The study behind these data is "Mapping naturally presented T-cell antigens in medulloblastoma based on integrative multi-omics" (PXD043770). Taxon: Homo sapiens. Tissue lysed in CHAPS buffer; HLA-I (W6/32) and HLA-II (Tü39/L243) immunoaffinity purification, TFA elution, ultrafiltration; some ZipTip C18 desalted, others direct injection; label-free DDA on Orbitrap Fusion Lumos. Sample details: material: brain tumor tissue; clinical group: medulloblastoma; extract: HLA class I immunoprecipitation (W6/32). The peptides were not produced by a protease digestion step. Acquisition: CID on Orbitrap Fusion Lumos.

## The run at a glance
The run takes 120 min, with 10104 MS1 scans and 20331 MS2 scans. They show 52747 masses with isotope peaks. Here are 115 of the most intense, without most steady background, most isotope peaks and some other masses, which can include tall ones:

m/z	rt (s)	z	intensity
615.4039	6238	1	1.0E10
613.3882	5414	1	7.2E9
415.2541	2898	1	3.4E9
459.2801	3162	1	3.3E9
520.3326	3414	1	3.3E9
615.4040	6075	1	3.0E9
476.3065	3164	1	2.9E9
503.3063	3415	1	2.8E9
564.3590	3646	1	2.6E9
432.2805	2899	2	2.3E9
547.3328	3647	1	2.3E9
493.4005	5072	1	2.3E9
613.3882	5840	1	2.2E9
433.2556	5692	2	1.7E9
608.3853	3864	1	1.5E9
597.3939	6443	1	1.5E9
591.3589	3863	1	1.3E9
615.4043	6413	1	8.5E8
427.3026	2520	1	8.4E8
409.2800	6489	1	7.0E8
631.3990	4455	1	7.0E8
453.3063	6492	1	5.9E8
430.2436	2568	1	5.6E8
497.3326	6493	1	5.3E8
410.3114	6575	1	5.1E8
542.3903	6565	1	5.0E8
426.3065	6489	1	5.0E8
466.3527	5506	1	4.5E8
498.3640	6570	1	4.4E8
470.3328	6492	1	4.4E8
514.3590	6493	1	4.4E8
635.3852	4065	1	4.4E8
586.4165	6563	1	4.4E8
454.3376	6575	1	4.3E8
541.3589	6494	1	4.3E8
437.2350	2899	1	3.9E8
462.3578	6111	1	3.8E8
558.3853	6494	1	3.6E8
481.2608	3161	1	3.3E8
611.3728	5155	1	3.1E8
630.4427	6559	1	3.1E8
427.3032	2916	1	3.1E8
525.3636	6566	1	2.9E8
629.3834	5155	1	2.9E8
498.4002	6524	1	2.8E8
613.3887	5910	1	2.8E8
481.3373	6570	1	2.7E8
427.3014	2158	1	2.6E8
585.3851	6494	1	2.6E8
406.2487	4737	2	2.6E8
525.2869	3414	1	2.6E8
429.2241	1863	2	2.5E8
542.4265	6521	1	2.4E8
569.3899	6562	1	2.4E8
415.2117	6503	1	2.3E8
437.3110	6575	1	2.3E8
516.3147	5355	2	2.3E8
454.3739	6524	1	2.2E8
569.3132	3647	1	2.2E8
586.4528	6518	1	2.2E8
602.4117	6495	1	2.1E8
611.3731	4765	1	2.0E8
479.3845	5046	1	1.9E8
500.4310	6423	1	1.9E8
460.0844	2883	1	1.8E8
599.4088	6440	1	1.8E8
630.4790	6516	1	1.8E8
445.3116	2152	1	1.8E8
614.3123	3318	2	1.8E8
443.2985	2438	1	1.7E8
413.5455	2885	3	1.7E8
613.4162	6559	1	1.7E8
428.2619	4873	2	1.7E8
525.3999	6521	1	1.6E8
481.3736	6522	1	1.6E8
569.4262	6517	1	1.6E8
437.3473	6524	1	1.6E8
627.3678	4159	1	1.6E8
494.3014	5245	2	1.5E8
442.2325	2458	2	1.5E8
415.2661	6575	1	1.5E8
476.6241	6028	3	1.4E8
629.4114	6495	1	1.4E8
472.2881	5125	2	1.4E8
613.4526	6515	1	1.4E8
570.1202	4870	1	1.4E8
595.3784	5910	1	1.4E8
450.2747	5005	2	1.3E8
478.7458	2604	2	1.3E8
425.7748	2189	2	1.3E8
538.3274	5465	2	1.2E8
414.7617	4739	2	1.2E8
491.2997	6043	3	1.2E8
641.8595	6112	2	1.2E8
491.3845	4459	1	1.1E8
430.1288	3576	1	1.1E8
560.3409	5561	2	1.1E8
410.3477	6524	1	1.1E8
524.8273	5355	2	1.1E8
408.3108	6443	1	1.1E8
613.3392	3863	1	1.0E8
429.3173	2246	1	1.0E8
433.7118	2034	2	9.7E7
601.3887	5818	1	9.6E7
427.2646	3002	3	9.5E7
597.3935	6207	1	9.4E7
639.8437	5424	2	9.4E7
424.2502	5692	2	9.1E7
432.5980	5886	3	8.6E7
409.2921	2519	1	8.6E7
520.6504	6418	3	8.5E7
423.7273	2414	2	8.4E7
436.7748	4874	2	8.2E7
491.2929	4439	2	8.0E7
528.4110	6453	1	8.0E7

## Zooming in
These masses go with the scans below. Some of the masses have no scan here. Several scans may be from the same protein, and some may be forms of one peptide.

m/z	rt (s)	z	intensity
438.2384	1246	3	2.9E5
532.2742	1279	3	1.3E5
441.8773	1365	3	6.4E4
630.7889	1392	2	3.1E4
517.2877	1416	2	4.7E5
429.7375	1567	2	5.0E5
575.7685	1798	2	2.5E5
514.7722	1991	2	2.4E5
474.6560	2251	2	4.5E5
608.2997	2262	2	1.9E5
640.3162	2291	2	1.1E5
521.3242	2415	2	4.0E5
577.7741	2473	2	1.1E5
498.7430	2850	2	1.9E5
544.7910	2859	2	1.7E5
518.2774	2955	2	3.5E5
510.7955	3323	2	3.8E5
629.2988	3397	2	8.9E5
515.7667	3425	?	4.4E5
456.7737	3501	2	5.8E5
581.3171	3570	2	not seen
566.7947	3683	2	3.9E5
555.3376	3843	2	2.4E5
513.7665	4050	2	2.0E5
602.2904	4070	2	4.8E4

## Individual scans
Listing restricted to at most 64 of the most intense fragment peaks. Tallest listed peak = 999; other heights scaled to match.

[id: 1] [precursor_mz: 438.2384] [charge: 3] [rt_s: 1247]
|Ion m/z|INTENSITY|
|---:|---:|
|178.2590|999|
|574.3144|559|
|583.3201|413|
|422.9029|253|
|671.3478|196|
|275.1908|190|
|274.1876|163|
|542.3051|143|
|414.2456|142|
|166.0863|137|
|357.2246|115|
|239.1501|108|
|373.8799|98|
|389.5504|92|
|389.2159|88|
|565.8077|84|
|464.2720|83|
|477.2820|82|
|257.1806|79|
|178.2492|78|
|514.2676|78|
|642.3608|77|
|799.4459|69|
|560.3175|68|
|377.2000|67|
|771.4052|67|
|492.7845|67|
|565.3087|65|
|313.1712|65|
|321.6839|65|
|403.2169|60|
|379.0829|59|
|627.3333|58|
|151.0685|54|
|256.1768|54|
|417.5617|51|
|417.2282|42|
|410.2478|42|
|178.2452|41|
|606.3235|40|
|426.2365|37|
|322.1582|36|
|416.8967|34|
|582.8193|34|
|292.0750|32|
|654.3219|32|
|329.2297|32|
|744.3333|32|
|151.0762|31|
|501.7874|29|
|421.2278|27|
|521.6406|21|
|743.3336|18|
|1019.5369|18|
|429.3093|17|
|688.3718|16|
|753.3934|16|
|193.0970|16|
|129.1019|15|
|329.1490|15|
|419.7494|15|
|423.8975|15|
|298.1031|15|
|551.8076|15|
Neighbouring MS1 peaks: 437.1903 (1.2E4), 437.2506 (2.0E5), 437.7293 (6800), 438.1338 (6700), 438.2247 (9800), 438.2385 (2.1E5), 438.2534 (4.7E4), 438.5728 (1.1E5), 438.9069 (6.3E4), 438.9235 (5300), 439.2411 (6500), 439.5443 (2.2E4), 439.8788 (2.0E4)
Peptide call: RTVGQEKKGYF (prob. 0.98)
Fragment assignments: 574.3144 [b10^2+]; 671.3478 [b6]; 542.3051 [b5]; 414.2456 [b4]; 166.0863 [y1]; 357.2246 [b3]; 565.8077 [b10-H2O^2+ iso1]; 464.2720 [b8^2+]; 477.2820 [internal KKGY]; 514.2676 [y4]; 642.3608 [y5]; 799.4459 [b7]; 377.2000 [y6-H2O^2+]; 771.4052 [y6]; 492.7845 [b9^2+]; 565.3087 [b10-H2O^2+]; 313.1712 [y5-NH3^2+]; 321.6839 [y5^2+]; 654.3219 [b6-NH3]; 329.2297 [a3]; 753.3934 [y6-H2O]; 329.1490 [y2]

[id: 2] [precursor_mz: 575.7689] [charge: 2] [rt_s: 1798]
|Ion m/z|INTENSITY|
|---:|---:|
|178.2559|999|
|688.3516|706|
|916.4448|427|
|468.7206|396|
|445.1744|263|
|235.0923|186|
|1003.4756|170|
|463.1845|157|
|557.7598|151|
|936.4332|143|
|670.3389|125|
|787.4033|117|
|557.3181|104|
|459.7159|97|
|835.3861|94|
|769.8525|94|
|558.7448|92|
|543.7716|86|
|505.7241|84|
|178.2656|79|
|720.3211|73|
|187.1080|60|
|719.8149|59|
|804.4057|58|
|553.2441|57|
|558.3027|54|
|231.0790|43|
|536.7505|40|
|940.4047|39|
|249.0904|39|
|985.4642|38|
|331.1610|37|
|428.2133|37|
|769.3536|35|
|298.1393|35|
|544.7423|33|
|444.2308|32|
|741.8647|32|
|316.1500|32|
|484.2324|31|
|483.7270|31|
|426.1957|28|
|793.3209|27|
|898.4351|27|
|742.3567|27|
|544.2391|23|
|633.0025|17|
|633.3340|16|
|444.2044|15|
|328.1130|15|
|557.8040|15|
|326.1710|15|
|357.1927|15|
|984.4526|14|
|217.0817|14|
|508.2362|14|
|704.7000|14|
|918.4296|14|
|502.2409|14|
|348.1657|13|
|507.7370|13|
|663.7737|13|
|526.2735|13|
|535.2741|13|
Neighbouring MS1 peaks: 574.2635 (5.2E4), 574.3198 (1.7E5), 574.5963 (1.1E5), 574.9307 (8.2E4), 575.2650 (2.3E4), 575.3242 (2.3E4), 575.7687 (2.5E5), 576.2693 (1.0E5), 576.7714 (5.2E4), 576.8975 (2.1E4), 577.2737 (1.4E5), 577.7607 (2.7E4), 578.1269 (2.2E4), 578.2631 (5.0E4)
Peptide call: DVTM[+15.9949]PKVESE (prob. 0.99)
Fragment assignments: 688.3516 [y6]; 916.4448 [b8]; 468.7206 [y8^2+]; 445.1744 [b4-H2O]; 235.0923 [y2]; 1003.4756 [b9]; 463.1845 [b4]; 936.4332 [y8]; 670.3389 [y6-H2O]; 787.4033 [b7]; 459.7159 [y8-H2O^2+]; 835.3861 [y7]; 543.7716 [parent-CH4SO^2+]; 187.1080 [a2]; 231.0790 [internal TM[+15.9949]-H2O]; 249.0904 [internal TM[+15.9949]]; 985.4642 [b9-H2O]; 298.1393 [b3-H2O]; 316.1500 [b3]; 898.4351 [b8-H2O]; 217.0817 [y2-H2O]; 918.4296 [y8-H2O]; 502.2409 [b9^2+]

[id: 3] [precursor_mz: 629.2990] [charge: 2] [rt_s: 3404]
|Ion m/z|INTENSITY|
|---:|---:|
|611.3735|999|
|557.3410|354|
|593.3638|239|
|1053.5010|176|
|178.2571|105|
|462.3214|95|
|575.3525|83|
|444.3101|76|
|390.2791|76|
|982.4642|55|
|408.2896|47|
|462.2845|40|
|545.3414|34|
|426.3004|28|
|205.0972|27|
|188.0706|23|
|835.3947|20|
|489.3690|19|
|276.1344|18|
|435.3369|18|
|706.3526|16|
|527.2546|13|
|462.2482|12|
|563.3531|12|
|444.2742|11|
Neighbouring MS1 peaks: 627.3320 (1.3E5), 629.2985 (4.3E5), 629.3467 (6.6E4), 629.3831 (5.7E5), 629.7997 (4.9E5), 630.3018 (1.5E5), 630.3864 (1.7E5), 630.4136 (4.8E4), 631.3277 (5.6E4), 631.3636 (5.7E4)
Peptide call: KSFGSAQEFAW (prob. 0.90)
Fragment assignments: 1053.5010 [b10]; 982.4642 [b9]; 205.0972 [y1]; 835.3947 [b8]; 276.1344 [y2]; 706.3526 [b7]; 527.2546 [b10^2+]

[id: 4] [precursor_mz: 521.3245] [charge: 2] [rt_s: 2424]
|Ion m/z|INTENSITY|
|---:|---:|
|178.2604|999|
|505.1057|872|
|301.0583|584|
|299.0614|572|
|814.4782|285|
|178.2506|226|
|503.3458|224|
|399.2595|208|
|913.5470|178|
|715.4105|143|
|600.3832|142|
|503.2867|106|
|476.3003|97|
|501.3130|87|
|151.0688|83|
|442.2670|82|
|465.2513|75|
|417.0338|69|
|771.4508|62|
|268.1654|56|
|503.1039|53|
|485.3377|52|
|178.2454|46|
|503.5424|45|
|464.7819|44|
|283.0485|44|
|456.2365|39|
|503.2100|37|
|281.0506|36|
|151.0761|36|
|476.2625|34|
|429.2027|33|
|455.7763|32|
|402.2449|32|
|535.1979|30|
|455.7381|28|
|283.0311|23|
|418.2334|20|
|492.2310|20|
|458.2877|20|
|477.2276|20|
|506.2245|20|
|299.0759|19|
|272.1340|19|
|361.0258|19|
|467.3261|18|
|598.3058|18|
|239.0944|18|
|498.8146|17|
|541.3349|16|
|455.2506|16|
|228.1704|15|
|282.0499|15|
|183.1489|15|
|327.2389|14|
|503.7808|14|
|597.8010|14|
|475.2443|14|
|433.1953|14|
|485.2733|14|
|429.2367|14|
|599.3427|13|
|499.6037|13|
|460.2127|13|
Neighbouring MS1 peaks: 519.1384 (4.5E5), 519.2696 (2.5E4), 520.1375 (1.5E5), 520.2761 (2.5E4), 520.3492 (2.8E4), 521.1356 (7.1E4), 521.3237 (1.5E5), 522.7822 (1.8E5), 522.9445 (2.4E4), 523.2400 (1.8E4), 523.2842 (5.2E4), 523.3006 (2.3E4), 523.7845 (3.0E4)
Peptide call: KVVDVVRNL (prob. 0.99)
Fragment assignments: 814.4782 [y7]; 913.5470 [y8]; 715.4105 [y6]; 600.3832 [y5]; 501.3130 [y4]; 442.2670 [b4]; 455.7763 [b8^2+]; 402.2449 [y3]; 541.3349 [b5]; 228.1704 [b2]; 327.2389 [b3]

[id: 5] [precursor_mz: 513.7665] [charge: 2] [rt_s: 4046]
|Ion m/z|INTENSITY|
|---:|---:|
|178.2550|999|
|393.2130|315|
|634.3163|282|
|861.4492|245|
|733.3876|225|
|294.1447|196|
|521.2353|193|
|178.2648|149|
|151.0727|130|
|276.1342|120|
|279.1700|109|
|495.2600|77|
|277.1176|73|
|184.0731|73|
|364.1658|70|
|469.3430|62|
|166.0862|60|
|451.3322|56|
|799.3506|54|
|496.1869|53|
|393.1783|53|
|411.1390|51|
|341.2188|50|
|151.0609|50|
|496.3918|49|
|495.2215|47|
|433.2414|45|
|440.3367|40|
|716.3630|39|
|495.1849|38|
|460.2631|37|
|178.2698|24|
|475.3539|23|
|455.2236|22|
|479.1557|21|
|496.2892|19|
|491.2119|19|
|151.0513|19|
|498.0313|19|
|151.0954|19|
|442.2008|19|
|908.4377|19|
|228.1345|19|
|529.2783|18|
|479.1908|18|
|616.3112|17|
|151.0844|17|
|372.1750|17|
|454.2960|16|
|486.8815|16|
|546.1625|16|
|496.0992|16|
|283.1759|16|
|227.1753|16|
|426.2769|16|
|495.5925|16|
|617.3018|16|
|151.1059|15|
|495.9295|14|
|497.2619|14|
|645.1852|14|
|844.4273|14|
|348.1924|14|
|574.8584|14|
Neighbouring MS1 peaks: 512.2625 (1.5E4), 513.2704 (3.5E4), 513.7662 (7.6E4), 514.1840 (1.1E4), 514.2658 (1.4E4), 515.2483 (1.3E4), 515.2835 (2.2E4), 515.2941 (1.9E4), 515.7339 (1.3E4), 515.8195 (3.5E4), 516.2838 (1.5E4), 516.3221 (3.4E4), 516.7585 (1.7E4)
Peptide call: SAYAQIVQF (prob. 0.99)
Fragment assignments: 393.2130 [y3]; 634.3163 [b6]; 861.4492 [b8]; 733.3876 [b7]; 294.1447 [y2]; 521.2353 [b5]; 276.1342 [y2-H2O]; 277.1176 [y2-NH3]; 166.0862 [y1]; 393.1783 [b4]; 341.2188 [internal QIV]; 716.3630 [b7-NH3]; 616.3112 [b6-H2O]; 844.4273 [b8-NH3]

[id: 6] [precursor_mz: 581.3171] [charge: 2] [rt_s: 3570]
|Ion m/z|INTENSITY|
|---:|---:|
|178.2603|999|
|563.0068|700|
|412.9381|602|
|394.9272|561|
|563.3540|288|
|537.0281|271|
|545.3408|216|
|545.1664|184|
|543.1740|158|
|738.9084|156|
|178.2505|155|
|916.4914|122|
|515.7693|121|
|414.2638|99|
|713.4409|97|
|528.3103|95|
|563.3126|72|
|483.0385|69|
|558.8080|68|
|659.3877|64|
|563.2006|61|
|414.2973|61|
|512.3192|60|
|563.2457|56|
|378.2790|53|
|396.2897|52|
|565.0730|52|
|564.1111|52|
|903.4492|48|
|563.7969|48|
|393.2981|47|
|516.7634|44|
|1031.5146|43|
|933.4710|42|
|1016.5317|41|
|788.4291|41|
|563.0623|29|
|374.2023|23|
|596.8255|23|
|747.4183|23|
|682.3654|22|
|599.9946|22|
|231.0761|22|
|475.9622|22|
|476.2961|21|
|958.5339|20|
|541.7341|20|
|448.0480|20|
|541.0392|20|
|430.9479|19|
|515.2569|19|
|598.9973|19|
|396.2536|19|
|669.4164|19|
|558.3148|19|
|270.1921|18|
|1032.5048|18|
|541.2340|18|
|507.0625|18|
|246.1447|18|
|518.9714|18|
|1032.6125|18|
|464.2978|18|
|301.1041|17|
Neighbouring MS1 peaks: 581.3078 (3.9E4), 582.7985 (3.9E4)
Peptide call: LRIEFEQNL (prob. 0.90)
Fragment assignments: 916.4914 [b7]; 515.7693 [b8^2+]; 659.3877 [b5]; 512.3192 [b4]; 1031.5146 [y8-NH3]; 788.4291 [b6]; 374.2023 [y3]; 270.1921 [b2]; 246.1447 [y2]

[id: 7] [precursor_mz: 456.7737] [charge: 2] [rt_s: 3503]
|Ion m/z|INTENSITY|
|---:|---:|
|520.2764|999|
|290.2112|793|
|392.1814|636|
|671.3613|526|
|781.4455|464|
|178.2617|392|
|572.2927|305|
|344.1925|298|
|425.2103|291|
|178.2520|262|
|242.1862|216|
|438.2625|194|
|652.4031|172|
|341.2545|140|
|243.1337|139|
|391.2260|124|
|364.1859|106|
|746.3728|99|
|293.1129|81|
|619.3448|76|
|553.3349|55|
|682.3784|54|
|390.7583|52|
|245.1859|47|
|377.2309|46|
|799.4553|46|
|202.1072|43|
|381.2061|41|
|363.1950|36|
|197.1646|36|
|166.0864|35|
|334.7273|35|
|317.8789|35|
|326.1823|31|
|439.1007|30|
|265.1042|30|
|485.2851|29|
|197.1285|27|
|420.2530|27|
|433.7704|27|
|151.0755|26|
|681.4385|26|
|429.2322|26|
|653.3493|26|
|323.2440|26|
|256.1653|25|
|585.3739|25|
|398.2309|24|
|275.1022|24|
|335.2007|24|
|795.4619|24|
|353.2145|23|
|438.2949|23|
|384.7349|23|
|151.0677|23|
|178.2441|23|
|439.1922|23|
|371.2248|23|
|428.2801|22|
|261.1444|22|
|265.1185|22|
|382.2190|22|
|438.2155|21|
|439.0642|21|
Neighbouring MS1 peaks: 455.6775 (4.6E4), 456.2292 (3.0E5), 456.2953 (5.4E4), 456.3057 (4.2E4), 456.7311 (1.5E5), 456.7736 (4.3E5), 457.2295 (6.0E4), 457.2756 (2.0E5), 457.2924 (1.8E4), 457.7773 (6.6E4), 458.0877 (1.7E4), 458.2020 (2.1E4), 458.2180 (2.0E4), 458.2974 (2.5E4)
Peptide call: IKVPDVEL (prob. 0.99)
Fragment assignments: 671.3613 [y6]; 781.4455 [b7]; 572.2927 [y5]; 242.1862 [b2]; 652.4031 [b6]; 341.2545 [b3]; 243.1337 [y2-H2O]; 391.2260 [b7^2+]; 553.3349 [b5]; 799.4553 [y7]; 653.3493 [y6-H2O]; 323.2440 [b3-H2O]; 261.1444 [y2]; 382.2190 [b7-H2O^2+]

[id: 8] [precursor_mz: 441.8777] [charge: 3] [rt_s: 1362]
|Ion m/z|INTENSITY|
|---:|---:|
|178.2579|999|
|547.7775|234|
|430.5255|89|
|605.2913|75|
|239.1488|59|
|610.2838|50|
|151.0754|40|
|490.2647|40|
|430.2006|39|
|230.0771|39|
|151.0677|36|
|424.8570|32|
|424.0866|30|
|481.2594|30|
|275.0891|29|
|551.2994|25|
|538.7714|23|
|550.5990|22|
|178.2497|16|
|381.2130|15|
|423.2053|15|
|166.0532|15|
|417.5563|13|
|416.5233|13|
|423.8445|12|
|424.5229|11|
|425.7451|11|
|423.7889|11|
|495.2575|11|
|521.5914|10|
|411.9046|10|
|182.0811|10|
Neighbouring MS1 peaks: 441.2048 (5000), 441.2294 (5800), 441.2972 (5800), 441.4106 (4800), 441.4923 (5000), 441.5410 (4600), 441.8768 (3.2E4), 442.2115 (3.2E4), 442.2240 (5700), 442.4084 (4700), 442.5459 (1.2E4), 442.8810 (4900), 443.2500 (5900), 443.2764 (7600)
Peptide call: NDDEKLNNAKY (prob. 0.99)
Fragment assignments: 547.7775 [y9^2+]; 605.2913 [y10^2+]; 490.2647 [y8^2+]; 230.0771 [b2]; 481.2594 [y8-H2O^2+]; 538.7714 [y9-H2O^2+]; 381.2130 [y3]; 425.7451 [y7^2+]; 495.2575 [y4]; 182.0811 [y1]

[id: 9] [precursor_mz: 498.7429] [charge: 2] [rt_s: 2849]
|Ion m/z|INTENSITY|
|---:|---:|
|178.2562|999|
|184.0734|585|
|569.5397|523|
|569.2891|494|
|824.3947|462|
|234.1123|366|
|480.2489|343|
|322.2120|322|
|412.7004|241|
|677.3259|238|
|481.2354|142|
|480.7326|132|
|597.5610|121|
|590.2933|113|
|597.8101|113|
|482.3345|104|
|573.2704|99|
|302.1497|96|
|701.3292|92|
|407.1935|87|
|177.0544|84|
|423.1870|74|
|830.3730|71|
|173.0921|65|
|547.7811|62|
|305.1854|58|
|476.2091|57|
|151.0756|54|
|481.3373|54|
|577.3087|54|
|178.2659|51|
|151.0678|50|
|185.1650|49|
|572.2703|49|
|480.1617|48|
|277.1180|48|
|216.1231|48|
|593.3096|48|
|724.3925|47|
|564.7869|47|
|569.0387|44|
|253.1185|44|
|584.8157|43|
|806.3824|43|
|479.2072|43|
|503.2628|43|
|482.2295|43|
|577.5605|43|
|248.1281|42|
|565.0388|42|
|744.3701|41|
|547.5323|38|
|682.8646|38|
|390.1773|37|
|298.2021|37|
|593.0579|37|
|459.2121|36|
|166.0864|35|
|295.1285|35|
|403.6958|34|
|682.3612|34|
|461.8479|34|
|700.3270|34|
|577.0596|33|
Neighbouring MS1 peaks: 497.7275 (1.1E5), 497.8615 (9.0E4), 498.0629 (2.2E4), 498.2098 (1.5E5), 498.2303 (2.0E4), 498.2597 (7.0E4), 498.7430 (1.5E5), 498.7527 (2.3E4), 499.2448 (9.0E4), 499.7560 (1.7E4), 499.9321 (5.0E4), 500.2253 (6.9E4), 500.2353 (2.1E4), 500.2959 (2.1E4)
Peptide call: ATFSSIHSF (prob. 0.99)
Fragment assignments: 824.3947 [y7]; 412.7004 [y7^2+]; 677.3259 [y6]; 590.2933 [y5]; 302.1497 [b3-H2O]; 407.1935 [b4]; 423.1870 [internal TFSS]; 173.0921 [b2]; 253.1185 [y2]; 806.3824 [y7-H2O]; 503.2628 [y4]; 744.3701 [b7]; 390.1773 [y3]; 166.0864 [y1]; 403.6958 [y7-H2O^2+]

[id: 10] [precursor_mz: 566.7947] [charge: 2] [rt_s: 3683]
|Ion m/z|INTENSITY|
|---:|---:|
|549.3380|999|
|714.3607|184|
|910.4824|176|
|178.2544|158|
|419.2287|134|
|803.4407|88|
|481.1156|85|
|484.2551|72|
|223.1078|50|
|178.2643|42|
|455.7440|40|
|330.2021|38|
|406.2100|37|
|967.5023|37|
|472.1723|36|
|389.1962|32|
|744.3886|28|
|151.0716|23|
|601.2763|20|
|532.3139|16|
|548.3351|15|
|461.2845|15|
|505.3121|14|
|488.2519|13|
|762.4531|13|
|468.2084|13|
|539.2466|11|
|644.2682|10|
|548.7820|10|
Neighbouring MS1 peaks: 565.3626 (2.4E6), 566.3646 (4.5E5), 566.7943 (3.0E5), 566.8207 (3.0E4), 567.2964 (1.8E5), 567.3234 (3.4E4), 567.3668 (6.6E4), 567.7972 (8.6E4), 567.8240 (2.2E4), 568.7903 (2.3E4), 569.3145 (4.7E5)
Peptide call: MTRPDLPVGF (prob. 0.99)
Fragment assignments: 714.3607 [b6]; 910.4824 [b8]; 419.2287 [y4]; 484.2551 [b9^2+]; 223.1078 [y2]; 455.7440 [b8^2+]; 406.2100 [b7^2+]; 967.5023 [b9]; 389.1962 [b3]; 744.3886 [y7]; 601.2763 [b5]; 532.3139 [y5]

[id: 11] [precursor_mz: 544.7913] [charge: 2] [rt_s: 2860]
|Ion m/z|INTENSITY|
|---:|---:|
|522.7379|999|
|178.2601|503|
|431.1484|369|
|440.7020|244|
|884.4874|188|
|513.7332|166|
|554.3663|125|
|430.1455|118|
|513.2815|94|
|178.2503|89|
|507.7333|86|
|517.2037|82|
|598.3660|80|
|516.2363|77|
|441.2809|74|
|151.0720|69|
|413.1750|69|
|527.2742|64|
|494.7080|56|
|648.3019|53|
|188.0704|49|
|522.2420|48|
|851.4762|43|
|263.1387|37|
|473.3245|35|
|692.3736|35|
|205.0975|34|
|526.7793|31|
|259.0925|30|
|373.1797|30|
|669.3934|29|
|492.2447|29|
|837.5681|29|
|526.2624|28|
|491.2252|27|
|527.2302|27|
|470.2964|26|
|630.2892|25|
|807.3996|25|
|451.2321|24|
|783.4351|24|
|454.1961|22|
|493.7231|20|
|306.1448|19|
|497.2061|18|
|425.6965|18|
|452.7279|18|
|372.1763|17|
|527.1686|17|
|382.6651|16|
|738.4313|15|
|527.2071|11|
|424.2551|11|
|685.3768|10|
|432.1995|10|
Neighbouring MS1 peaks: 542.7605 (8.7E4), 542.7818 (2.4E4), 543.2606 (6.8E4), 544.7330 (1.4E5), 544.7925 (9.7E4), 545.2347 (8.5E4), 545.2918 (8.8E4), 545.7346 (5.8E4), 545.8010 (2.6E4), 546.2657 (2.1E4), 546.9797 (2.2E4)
Peptide call: KVNVIDNTW (prob. 0.90)
Fragment assignments: 884.4874 [b8]; 554.3663 [b5]; 517.2037 [y4-H2O]; 441.2809 [b4]; 648.3019 [y5]; 205.0975 [y1]; 669.3934 [b6]; 630.2892 [y5-H2O]; 783.4351 [b7]; 306.1448 [y2]; 424.2551 [b4-NH3]

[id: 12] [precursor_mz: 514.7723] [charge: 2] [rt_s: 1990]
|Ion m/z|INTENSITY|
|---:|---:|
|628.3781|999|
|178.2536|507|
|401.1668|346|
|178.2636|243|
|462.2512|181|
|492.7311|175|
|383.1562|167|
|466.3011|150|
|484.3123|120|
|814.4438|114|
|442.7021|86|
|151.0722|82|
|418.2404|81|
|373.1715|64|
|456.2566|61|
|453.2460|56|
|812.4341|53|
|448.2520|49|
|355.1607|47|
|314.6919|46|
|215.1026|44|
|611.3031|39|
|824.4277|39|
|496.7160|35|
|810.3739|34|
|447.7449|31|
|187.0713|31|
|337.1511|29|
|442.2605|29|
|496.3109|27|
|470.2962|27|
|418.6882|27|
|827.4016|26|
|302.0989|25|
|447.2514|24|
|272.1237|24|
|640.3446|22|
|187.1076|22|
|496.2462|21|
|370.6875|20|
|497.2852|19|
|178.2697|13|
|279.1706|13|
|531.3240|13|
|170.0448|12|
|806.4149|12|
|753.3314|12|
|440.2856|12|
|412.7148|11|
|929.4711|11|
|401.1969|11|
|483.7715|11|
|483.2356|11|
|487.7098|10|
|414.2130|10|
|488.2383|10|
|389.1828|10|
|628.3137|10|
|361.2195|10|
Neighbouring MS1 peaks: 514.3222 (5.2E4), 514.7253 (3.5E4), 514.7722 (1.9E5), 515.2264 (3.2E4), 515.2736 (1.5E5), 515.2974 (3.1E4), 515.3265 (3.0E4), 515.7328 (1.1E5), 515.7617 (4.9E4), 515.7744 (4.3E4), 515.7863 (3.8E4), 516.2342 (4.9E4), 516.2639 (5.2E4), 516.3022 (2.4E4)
Peptide call: VDGEPLGRVS (prob. 0.99)
Fragment assignments: 628.3781 [y6]; 401.1668 [b4]; 462.2512 [b9^2+]; 383.1562 [b4-H2O]; 814.4438 [y8]; 418.2404 [y4]; 373.1715 [a4]; 453.2460 [b9-H2O^2+]; 314.6919 [y6^2+]; 215.1026 [b2]; 611.3031 [b6]; 824.4277 [b8]; 187.0713 [internal GE]; 302.0989 [internal DGE]; 272.1237 [b3]; 187.1076 [a2]; 531.3240 [y5]; 806.4149 [b8-H2O]; 412.7148 [b8^2+]; 929.4711 [y9]; 361.2195 [y3]

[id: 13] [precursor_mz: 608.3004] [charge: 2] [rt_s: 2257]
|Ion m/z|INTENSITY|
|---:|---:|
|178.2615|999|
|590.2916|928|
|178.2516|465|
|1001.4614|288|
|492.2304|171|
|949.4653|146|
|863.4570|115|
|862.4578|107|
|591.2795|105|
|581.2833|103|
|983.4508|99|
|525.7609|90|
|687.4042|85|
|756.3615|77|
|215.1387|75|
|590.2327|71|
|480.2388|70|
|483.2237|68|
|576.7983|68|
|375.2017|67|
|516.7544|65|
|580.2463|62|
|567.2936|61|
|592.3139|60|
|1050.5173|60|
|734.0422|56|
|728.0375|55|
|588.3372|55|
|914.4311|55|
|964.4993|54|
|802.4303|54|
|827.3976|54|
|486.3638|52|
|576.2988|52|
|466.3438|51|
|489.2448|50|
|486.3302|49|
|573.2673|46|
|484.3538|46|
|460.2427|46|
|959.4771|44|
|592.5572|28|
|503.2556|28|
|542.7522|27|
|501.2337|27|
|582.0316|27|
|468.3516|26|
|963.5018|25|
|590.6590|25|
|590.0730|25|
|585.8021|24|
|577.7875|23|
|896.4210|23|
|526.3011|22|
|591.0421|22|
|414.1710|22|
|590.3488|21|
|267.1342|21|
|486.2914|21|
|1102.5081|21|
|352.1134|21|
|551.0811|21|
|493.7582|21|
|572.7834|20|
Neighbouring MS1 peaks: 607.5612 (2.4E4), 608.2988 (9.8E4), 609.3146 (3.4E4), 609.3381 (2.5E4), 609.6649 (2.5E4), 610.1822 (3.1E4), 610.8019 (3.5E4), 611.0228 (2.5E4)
Peptide call: ITSSAKVDM[+15.9949]TF (prob. 0.99)
Fragment assignments: 1001.4614 [y9]; 492.2304 [y9-H2O^2+]; 949.4653 [b9]; 983.4508 [y9-H2O]; 525.7609 [b10^2+]; 687.4042 [b7]; 756.3615 [y6]; 215.1387 [b2]; 576.7983 [parent-CH4SO^2+ iso1]; 516.7544 [b10-H2O^2+]; 1050.5173 [b10]; 588.3372 [b6]; 914.4311 [y8]; 802.4303 [b8]; 827.3976 [y7]; 576.2988 [parent-CH4SO^2+]; 460.2427 [b5]; 542.7522 [y10-H2O^2+]; 501.2337 [y9^2+]; 896.4210 [y8-H2O]; 414.1710 [y3]; 267.1342 [y2]; 1102.5081 [y10]

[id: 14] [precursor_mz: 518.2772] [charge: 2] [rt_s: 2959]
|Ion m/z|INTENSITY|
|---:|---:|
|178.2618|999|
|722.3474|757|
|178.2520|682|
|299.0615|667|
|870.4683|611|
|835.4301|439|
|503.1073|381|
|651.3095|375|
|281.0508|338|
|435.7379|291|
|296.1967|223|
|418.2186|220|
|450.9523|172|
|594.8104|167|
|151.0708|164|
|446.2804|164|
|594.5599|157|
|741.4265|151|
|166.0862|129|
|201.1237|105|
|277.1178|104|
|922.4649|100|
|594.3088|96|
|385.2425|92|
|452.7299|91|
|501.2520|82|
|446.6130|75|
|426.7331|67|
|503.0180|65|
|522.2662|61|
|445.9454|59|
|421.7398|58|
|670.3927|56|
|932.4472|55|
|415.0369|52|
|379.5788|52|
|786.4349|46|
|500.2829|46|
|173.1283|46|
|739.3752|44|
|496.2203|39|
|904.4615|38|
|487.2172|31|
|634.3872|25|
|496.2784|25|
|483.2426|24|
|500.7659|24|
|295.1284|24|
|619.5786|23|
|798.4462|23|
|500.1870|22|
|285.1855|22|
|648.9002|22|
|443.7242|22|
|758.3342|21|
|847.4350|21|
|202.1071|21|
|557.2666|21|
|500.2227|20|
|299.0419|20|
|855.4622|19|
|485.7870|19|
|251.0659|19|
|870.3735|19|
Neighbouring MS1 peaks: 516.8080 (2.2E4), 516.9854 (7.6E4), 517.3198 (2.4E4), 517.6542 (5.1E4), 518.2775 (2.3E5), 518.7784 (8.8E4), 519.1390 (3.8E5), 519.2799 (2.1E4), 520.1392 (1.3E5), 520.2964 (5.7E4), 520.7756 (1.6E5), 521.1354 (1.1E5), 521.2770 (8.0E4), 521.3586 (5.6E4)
Peptide call: LSIAERAEF (prob. 0.99)
Fragment assignments: 722.3474 [y6]; 870.4683 [b8]; 835.4301 [y7]; 651.3095 [y5]; 435.7379 [b8^2+]; 296.1967 [b3-H2O]; 418.2186 [y7^2+]; 741.4265 [b7]; 166.0862 [y1]; 201.1237 [b2]; 277.1178 [y2-H2O]; 922.4649 [y8]; 385.2425 [b4]; 452.7299 [y8-H2O^2+]; 426.7331 [b8-H2O^2+]; 522.2662 [y4]; 670.3927 [b6]; 173.1283 [a2]; 496.2784 [b5-H2O]; 295.1284 [y2]

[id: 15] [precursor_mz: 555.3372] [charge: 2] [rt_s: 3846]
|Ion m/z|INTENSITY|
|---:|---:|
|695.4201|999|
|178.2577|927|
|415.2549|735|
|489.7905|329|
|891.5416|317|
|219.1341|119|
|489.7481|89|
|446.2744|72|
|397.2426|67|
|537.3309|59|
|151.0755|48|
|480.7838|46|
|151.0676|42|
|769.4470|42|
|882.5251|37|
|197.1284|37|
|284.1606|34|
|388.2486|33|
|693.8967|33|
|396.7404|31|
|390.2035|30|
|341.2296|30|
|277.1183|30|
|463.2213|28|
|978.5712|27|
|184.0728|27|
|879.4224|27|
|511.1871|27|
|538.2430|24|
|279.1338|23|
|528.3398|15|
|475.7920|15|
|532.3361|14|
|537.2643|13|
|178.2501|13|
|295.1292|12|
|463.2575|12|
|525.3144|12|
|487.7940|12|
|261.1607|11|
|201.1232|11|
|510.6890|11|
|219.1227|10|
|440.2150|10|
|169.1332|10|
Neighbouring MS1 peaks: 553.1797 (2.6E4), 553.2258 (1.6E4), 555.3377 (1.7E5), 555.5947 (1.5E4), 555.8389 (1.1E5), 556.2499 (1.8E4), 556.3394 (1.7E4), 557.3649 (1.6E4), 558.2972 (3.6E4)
Peptide call: ARLPSGLPVSL (prob. 0.99)
Fragment assignments: 695.4201 [b7]; 415.2549 [y4]; 489.7905 [b10^2+]; 891.5416 [b9]; 219.1341 [y2]; 446.2744 [b9^2+]; 397.2426 [y4-H2O]; 480.7838 [b10-H2O^2+]; 769.4470 [y8]; 882.5251 [y9]; 197.1284 [internal PV]; 284.1606 [internal PVS]; 396.7404 [b8^2+]; 341.2296 [b3]; 978.5712 [b10]; 528.3398 [y5]; 525.3144 [b5]; 201.1232 [y2-H2O]; 169.1332 [internal PV-CO]

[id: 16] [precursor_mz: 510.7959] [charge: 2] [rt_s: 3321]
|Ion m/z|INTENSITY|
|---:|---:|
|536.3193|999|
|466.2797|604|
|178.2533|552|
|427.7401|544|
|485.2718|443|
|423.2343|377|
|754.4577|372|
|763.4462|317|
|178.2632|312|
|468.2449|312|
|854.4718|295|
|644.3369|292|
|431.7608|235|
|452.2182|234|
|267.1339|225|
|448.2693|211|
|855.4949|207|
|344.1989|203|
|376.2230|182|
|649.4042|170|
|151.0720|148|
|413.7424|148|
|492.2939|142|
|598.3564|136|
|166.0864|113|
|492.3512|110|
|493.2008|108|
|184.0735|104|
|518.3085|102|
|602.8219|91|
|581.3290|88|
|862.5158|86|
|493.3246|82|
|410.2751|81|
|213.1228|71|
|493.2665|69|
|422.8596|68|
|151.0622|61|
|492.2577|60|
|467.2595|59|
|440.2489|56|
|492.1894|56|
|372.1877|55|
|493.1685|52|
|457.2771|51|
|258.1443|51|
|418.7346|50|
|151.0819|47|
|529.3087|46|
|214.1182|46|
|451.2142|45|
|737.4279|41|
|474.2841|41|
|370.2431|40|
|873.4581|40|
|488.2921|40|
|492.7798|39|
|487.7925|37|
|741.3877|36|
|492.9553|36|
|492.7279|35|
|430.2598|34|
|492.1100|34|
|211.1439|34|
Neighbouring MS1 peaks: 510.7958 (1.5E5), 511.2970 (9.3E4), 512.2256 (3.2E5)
Peptide call: SAVNIIRTF (prob. 0.99)
Fragment assignments: 536.3193 [y4]; 485.2718 [b5]; 423.2343 [y3]; 754.4577 [b7]; 763.4462 [y6]; 468.2449 [b5-NH3]; 431.7608 [y7^2+]; 267.1339 [y2]; 649.4042 [y5]; 598.3564 [b6]; 166.0864 [y1]; 518.3085 [y4-H2O]; 581.3290 [b6-NH3]; 862.5158 [y7]; 467.2595 [b5-H2O]; 372.1877 [b4]; 457.2771 [a5]; 258.1443 [b3]; 214.1182 [internal VN]; 737.4279 [b7-NH3]

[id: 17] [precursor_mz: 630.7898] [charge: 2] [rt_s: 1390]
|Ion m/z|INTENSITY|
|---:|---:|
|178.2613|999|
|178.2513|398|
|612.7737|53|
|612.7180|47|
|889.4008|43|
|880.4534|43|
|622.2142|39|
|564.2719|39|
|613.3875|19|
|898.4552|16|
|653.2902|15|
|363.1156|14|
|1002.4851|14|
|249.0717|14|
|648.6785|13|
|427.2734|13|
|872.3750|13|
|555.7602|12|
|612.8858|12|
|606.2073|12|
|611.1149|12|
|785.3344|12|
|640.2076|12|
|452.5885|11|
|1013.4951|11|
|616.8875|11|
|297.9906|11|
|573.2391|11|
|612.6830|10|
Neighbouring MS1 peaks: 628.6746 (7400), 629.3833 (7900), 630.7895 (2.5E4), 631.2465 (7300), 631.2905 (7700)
Peptide call: EEIGGGQKVNDD (prob. 0.65); else EEIQRLEDND (prob. 0.25)
More than one sequence is compatible with the scan.
Fragment assignments under the best match: 889.4008 [y9]; 880.4534 [b9-H2O]; 564.2719 [b11^2+]; 898.4552 [b9]; 653.2902 [b7-H2O]; 363.1156 [y3]; 1002.4851 [y10]; 249.0717 [y2]; 872.3750 [y9-NH3]; 555.7602 [b11-NH3^2+]

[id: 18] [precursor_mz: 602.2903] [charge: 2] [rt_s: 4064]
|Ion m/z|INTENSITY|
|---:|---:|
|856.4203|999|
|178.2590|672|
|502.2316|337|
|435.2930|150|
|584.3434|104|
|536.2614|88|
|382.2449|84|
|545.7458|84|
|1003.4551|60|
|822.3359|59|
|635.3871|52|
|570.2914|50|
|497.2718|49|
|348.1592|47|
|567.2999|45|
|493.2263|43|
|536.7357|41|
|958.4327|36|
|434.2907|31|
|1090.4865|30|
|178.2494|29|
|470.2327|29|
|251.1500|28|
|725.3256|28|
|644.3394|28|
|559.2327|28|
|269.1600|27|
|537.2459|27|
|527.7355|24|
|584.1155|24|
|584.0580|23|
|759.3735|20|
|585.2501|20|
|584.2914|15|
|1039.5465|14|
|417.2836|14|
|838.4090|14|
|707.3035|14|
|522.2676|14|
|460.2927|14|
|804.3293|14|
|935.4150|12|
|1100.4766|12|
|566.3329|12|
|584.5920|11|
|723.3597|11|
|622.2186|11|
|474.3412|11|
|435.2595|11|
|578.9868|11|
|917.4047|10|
Peptide call: ISM[+15.9949]PDFDLHL (prob. 0.99)
Fragment assignments: 856.4203 [y7]; 502.2316 [y8^2+]; 382.2449 [y3]; 545.7458 [y9^2+]; 1003.4551 [y8]; 822.3359 [b7]; 570.2914 [parent-CH4SO^2+]; 497.2718 [y4]; 348.1592 [b3]; 493.2263 [y8-H2O^2+]; 1090.4865 [y9]; 470.2327 [y8-CH4SO^2+]; 251.1500 [y2-H2O]; 725.3256 [internal PDFDLH]; 644.3394 [y5]; 269.1600 [y2]; 527.7355 [b9-H2O^2+]; 759.3735 [y6]; 838.4090 [y7-H2O]; 707.3035 [b6]; 804.3293 [b7-H2O]; 935.4150 [b8]; 917.4047 [b8-H2O]

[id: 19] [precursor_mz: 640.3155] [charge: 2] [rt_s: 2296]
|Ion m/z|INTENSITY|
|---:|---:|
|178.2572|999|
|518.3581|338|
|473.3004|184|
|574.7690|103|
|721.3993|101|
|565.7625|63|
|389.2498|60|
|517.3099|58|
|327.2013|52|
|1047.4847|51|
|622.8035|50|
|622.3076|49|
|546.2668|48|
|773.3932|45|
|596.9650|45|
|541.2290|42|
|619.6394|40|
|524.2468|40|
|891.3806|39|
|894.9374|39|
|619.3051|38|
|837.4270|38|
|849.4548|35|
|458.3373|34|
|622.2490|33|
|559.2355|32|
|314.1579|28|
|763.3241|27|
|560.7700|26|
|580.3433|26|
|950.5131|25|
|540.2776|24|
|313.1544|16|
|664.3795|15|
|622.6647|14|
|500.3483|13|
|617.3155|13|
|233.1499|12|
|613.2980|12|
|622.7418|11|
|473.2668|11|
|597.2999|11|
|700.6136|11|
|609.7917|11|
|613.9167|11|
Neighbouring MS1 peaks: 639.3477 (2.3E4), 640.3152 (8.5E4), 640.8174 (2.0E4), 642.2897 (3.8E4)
Peptide call: AEETQGFQRTL (prob. 0.99)
Fragment assignments: 574.7690 [b10^2+]; 721.3993 [y6]; 565.7625 [b10-H2O^2+]; 389.2498 [y3]; 517.3099 [y4]; 1047.4847 [b9]; 541.2290 [b5-H2O]; 524.2468 [b9^2+]; 891.3806 [b8]; 849.4548 [y7]; 559.2355 [b5]; 763.3241 [b7]; 950.5131 [y8]; 540.2776 [y9^2+]; 664.3795 [y5]; 233.1499 [y2]

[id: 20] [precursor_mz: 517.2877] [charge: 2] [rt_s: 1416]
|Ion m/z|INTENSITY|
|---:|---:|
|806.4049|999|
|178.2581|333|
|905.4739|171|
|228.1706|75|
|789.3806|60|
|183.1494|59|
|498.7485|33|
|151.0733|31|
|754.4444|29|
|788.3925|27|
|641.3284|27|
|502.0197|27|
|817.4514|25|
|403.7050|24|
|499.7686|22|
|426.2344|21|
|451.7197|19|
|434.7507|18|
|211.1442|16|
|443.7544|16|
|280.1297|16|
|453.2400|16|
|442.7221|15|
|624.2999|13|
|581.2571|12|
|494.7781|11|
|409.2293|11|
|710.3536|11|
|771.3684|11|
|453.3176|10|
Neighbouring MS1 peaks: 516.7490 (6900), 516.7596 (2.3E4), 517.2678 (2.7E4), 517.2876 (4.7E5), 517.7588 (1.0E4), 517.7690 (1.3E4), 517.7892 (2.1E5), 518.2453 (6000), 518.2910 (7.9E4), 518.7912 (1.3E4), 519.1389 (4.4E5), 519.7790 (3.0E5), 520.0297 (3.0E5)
Peptide call: KVPKTAENF (prob. 0.99)
Fragment assignments: 806.4049 [y7]; 905.4739 [y8]; 228.1706 [b2]; 789.3806 [y7-NH3]; 754.4444 [b7]; 788.3925 [y7-H2O]; 641.3284 [internal PKTAEN]; 403.7050 [y7^2+]; 426.2344 [b8-NH3^2+]; 434.7507 [b8^2+]; 211.1442 [b2-NH3]; 280.1297 [y2]; 453.2400 [y8^2+]; 581.2571 [y5]; 453.3176 [b4]

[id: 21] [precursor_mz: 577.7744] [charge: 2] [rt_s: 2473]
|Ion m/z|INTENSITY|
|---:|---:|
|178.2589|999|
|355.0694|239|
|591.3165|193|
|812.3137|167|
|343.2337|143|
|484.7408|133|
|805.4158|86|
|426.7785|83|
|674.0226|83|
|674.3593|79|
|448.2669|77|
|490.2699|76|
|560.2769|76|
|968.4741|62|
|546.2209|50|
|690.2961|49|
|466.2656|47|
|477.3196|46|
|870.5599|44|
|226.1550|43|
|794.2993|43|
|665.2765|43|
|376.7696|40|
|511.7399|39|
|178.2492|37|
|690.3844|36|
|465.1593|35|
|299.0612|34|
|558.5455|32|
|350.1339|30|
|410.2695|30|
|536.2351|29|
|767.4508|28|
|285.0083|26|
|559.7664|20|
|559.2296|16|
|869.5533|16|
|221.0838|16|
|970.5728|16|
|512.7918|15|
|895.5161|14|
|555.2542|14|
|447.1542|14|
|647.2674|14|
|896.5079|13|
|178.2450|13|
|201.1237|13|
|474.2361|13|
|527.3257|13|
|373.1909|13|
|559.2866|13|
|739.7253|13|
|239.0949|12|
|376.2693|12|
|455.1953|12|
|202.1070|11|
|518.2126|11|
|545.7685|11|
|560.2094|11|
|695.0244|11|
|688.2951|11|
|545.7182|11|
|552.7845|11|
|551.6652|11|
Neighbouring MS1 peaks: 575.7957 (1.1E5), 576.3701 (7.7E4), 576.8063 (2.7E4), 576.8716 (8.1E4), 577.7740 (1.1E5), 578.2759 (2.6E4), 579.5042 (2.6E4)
Peptide call: GEYDVTM[+15.9949]PKV (prob. 0.99)
Fragment assignments: 591.3165 [y5]; 812.3137 [b7]; 343.2337 [y3]; 484.7408 [y8^2+]; 805.4158 [y7]; 490.2699 [y4]; 968.4741 [y8]; 546.2209 [b5-H2O]; 794.2993 [b7-H2O]; 665.2765 [b6]; 690.3844 [y6]; 465.1593 [b4]; 350.1339 [b3]; 447.1542 [b4-H2O]; 647.2674 [b6-H2O]; 474.2361 [internal TM[+15.9949]PK]; 373.1909 [internal M[+15.9949]PK]

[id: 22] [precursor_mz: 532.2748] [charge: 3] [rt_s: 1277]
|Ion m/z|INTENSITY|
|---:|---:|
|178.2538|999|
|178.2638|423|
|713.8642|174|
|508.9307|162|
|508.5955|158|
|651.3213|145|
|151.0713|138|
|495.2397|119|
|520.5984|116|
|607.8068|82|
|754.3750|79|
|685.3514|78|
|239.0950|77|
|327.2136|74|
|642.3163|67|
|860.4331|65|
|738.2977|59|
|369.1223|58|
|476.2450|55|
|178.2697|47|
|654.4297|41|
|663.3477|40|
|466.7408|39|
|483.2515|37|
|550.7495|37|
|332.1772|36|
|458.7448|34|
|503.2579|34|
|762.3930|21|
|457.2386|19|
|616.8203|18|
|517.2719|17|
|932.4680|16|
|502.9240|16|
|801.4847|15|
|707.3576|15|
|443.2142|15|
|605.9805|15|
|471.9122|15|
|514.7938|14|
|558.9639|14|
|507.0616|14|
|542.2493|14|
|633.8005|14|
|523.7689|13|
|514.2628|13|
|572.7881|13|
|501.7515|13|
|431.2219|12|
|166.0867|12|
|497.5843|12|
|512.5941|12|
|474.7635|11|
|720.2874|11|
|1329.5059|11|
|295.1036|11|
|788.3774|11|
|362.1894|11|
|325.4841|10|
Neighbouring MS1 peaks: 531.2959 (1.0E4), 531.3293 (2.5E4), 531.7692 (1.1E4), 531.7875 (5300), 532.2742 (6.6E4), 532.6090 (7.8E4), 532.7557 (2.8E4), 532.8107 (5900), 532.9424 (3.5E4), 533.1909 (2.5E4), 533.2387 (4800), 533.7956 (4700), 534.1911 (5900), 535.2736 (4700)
Peptide call: APGHRPTTNPNASKF (prob. 0.99)
Fragment assignments: 713.8642 [y13^2+]; 508.9307 [y14^3+ iso1]; 508.5955 [y14^3+]; 651.3213 [b13^2+]; 607.8068 [b12^2+]; 685.3514 [y12^2+]; 642.3163 [b13-H2O^2+]; 860.4331 [y8-H2O]; 476.2450 [y13^3+]; 663.3477 [y6]; 466.7408 [b9^2+]; 332.1772 [y6^2+]; 762.3930 [y14^2+]; 457.2386 [y12^3+]; 616.8203 [y11^2+]; 932.4680 [b9]; 166.0867 [y1]

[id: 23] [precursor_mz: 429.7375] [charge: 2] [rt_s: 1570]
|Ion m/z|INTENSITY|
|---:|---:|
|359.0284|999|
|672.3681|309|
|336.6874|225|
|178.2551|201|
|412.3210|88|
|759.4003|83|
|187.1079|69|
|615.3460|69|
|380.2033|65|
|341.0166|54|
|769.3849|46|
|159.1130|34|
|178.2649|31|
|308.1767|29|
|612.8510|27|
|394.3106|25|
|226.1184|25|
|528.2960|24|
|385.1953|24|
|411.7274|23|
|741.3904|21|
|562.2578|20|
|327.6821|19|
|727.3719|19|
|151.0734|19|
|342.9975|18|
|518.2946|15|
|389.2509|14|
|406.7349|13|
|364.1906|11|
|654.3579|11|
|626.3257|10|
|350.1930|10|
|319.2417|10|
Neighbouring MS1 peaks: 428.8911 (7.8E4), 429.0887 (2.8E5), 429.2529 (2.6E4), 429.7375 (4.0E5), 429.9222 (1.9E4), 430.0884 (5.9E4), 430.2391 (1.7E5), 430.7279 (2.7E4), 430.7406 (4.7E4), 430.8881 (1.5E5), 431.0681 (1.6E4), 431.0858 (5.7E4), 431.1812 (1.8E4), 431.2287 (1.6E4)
Peptide call: VSGPERTI (prob. 0.99)
Fragment assignments: 672.3681 [y6]; 336.6874 [y6^2+]; 759.4003 [y7]; 187.1079 [b2]; 615.3460 [y5]; 380.2033 [y7^2+]; 159.1130 [a2]; 308.1767 [y5^2+]; 226.1184 [b3-H2O]; 741.3904 [y7-H2O]; 327.6821 [y6-H2O^2+]; 727.3719 [b7]; 518.2946 [y4]; 389.2509 [y3]; 364.1906 [b7^2+]; 654.3579 [y6-H2O]; 626.3257 [b6]

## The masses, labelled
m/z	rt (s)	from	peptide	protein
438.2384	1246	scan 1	RTVGQEKKGYF	GLUL
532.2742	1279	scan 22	APGHRPTTNPNASKF	CSRP1
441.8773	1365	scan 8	NDDEKLNNAKY	LCP1
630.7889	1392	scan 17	EEIGGGQKVNDD (uncertain)	LCP1, if the peptide is right
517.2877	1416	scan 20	KVPKTAENF	PPIA
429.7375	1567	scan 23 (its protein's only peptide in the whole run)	VSGPERTI	CRYAB (rests on one peptide)
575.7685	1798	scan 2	DVTM[+15.9949]PKVESE	AHNAK
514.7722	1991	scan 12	VDGEPLGRVS	PPIA
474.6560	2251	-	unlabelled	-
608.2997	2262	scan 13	ITSSAKVDM[+15.9949]TF	FKBP8
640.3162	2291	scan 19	AEETQGFQRTL	PLEC
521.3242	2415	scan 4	KVVDVVRNL	MX1
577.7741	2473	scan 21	GEYDVTM[+15.9949]PKV	AHNAK
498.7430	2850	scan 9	ATFSSIHSF	PLIN3
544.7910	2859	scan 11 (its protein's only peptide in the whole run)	KVNVIDNTW	MTX3 (rests on one peptide)
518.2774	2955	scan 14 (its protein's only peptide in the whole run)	LSIAERAEF	MSX2 (or a close relative) (rests on one peptide)
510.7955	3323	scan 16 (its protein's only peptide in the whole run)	SAVNIIRTF	OAS2 (rests on one peptide)
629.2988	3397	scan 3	KSFGSAQEFAW	COPB2
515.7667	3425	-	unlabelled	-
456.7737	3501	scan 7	IKVPDVEL	AHNAK
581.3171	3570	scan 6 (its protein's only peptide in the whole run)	LRIEFEQNL	RNF40 (rests on one peptide)
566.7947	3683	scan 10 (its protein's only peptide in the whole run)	MTRPDLPVGF	F13A1 (rests on one peptide)
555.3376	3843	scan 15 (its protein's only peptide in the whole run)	ARLPSGLPVSL	LUM (rests on one peptide)
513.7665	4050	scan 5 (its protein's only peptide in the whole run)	SAYAQIVQF	AFG3L2 (rests on one peptide)
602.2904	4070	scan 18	ISM[+15.9949]PDFDLHL	AHNAK

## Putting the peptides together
- Scans 2, 7, 18 and 21: 4 peptides of Neuroblast differentiation-associated protein AHNAK (AHNAK, Q09666). These scans cover residues 834-854 and 2579-2588 of its 5890 residues.
- Scans 12 and 20: 2 peptides of Peptidyl-prolyl cis-trans isomerase A (PPIA, P62937). These scans cover residues 12-21 and 28-36 of its 165 residues.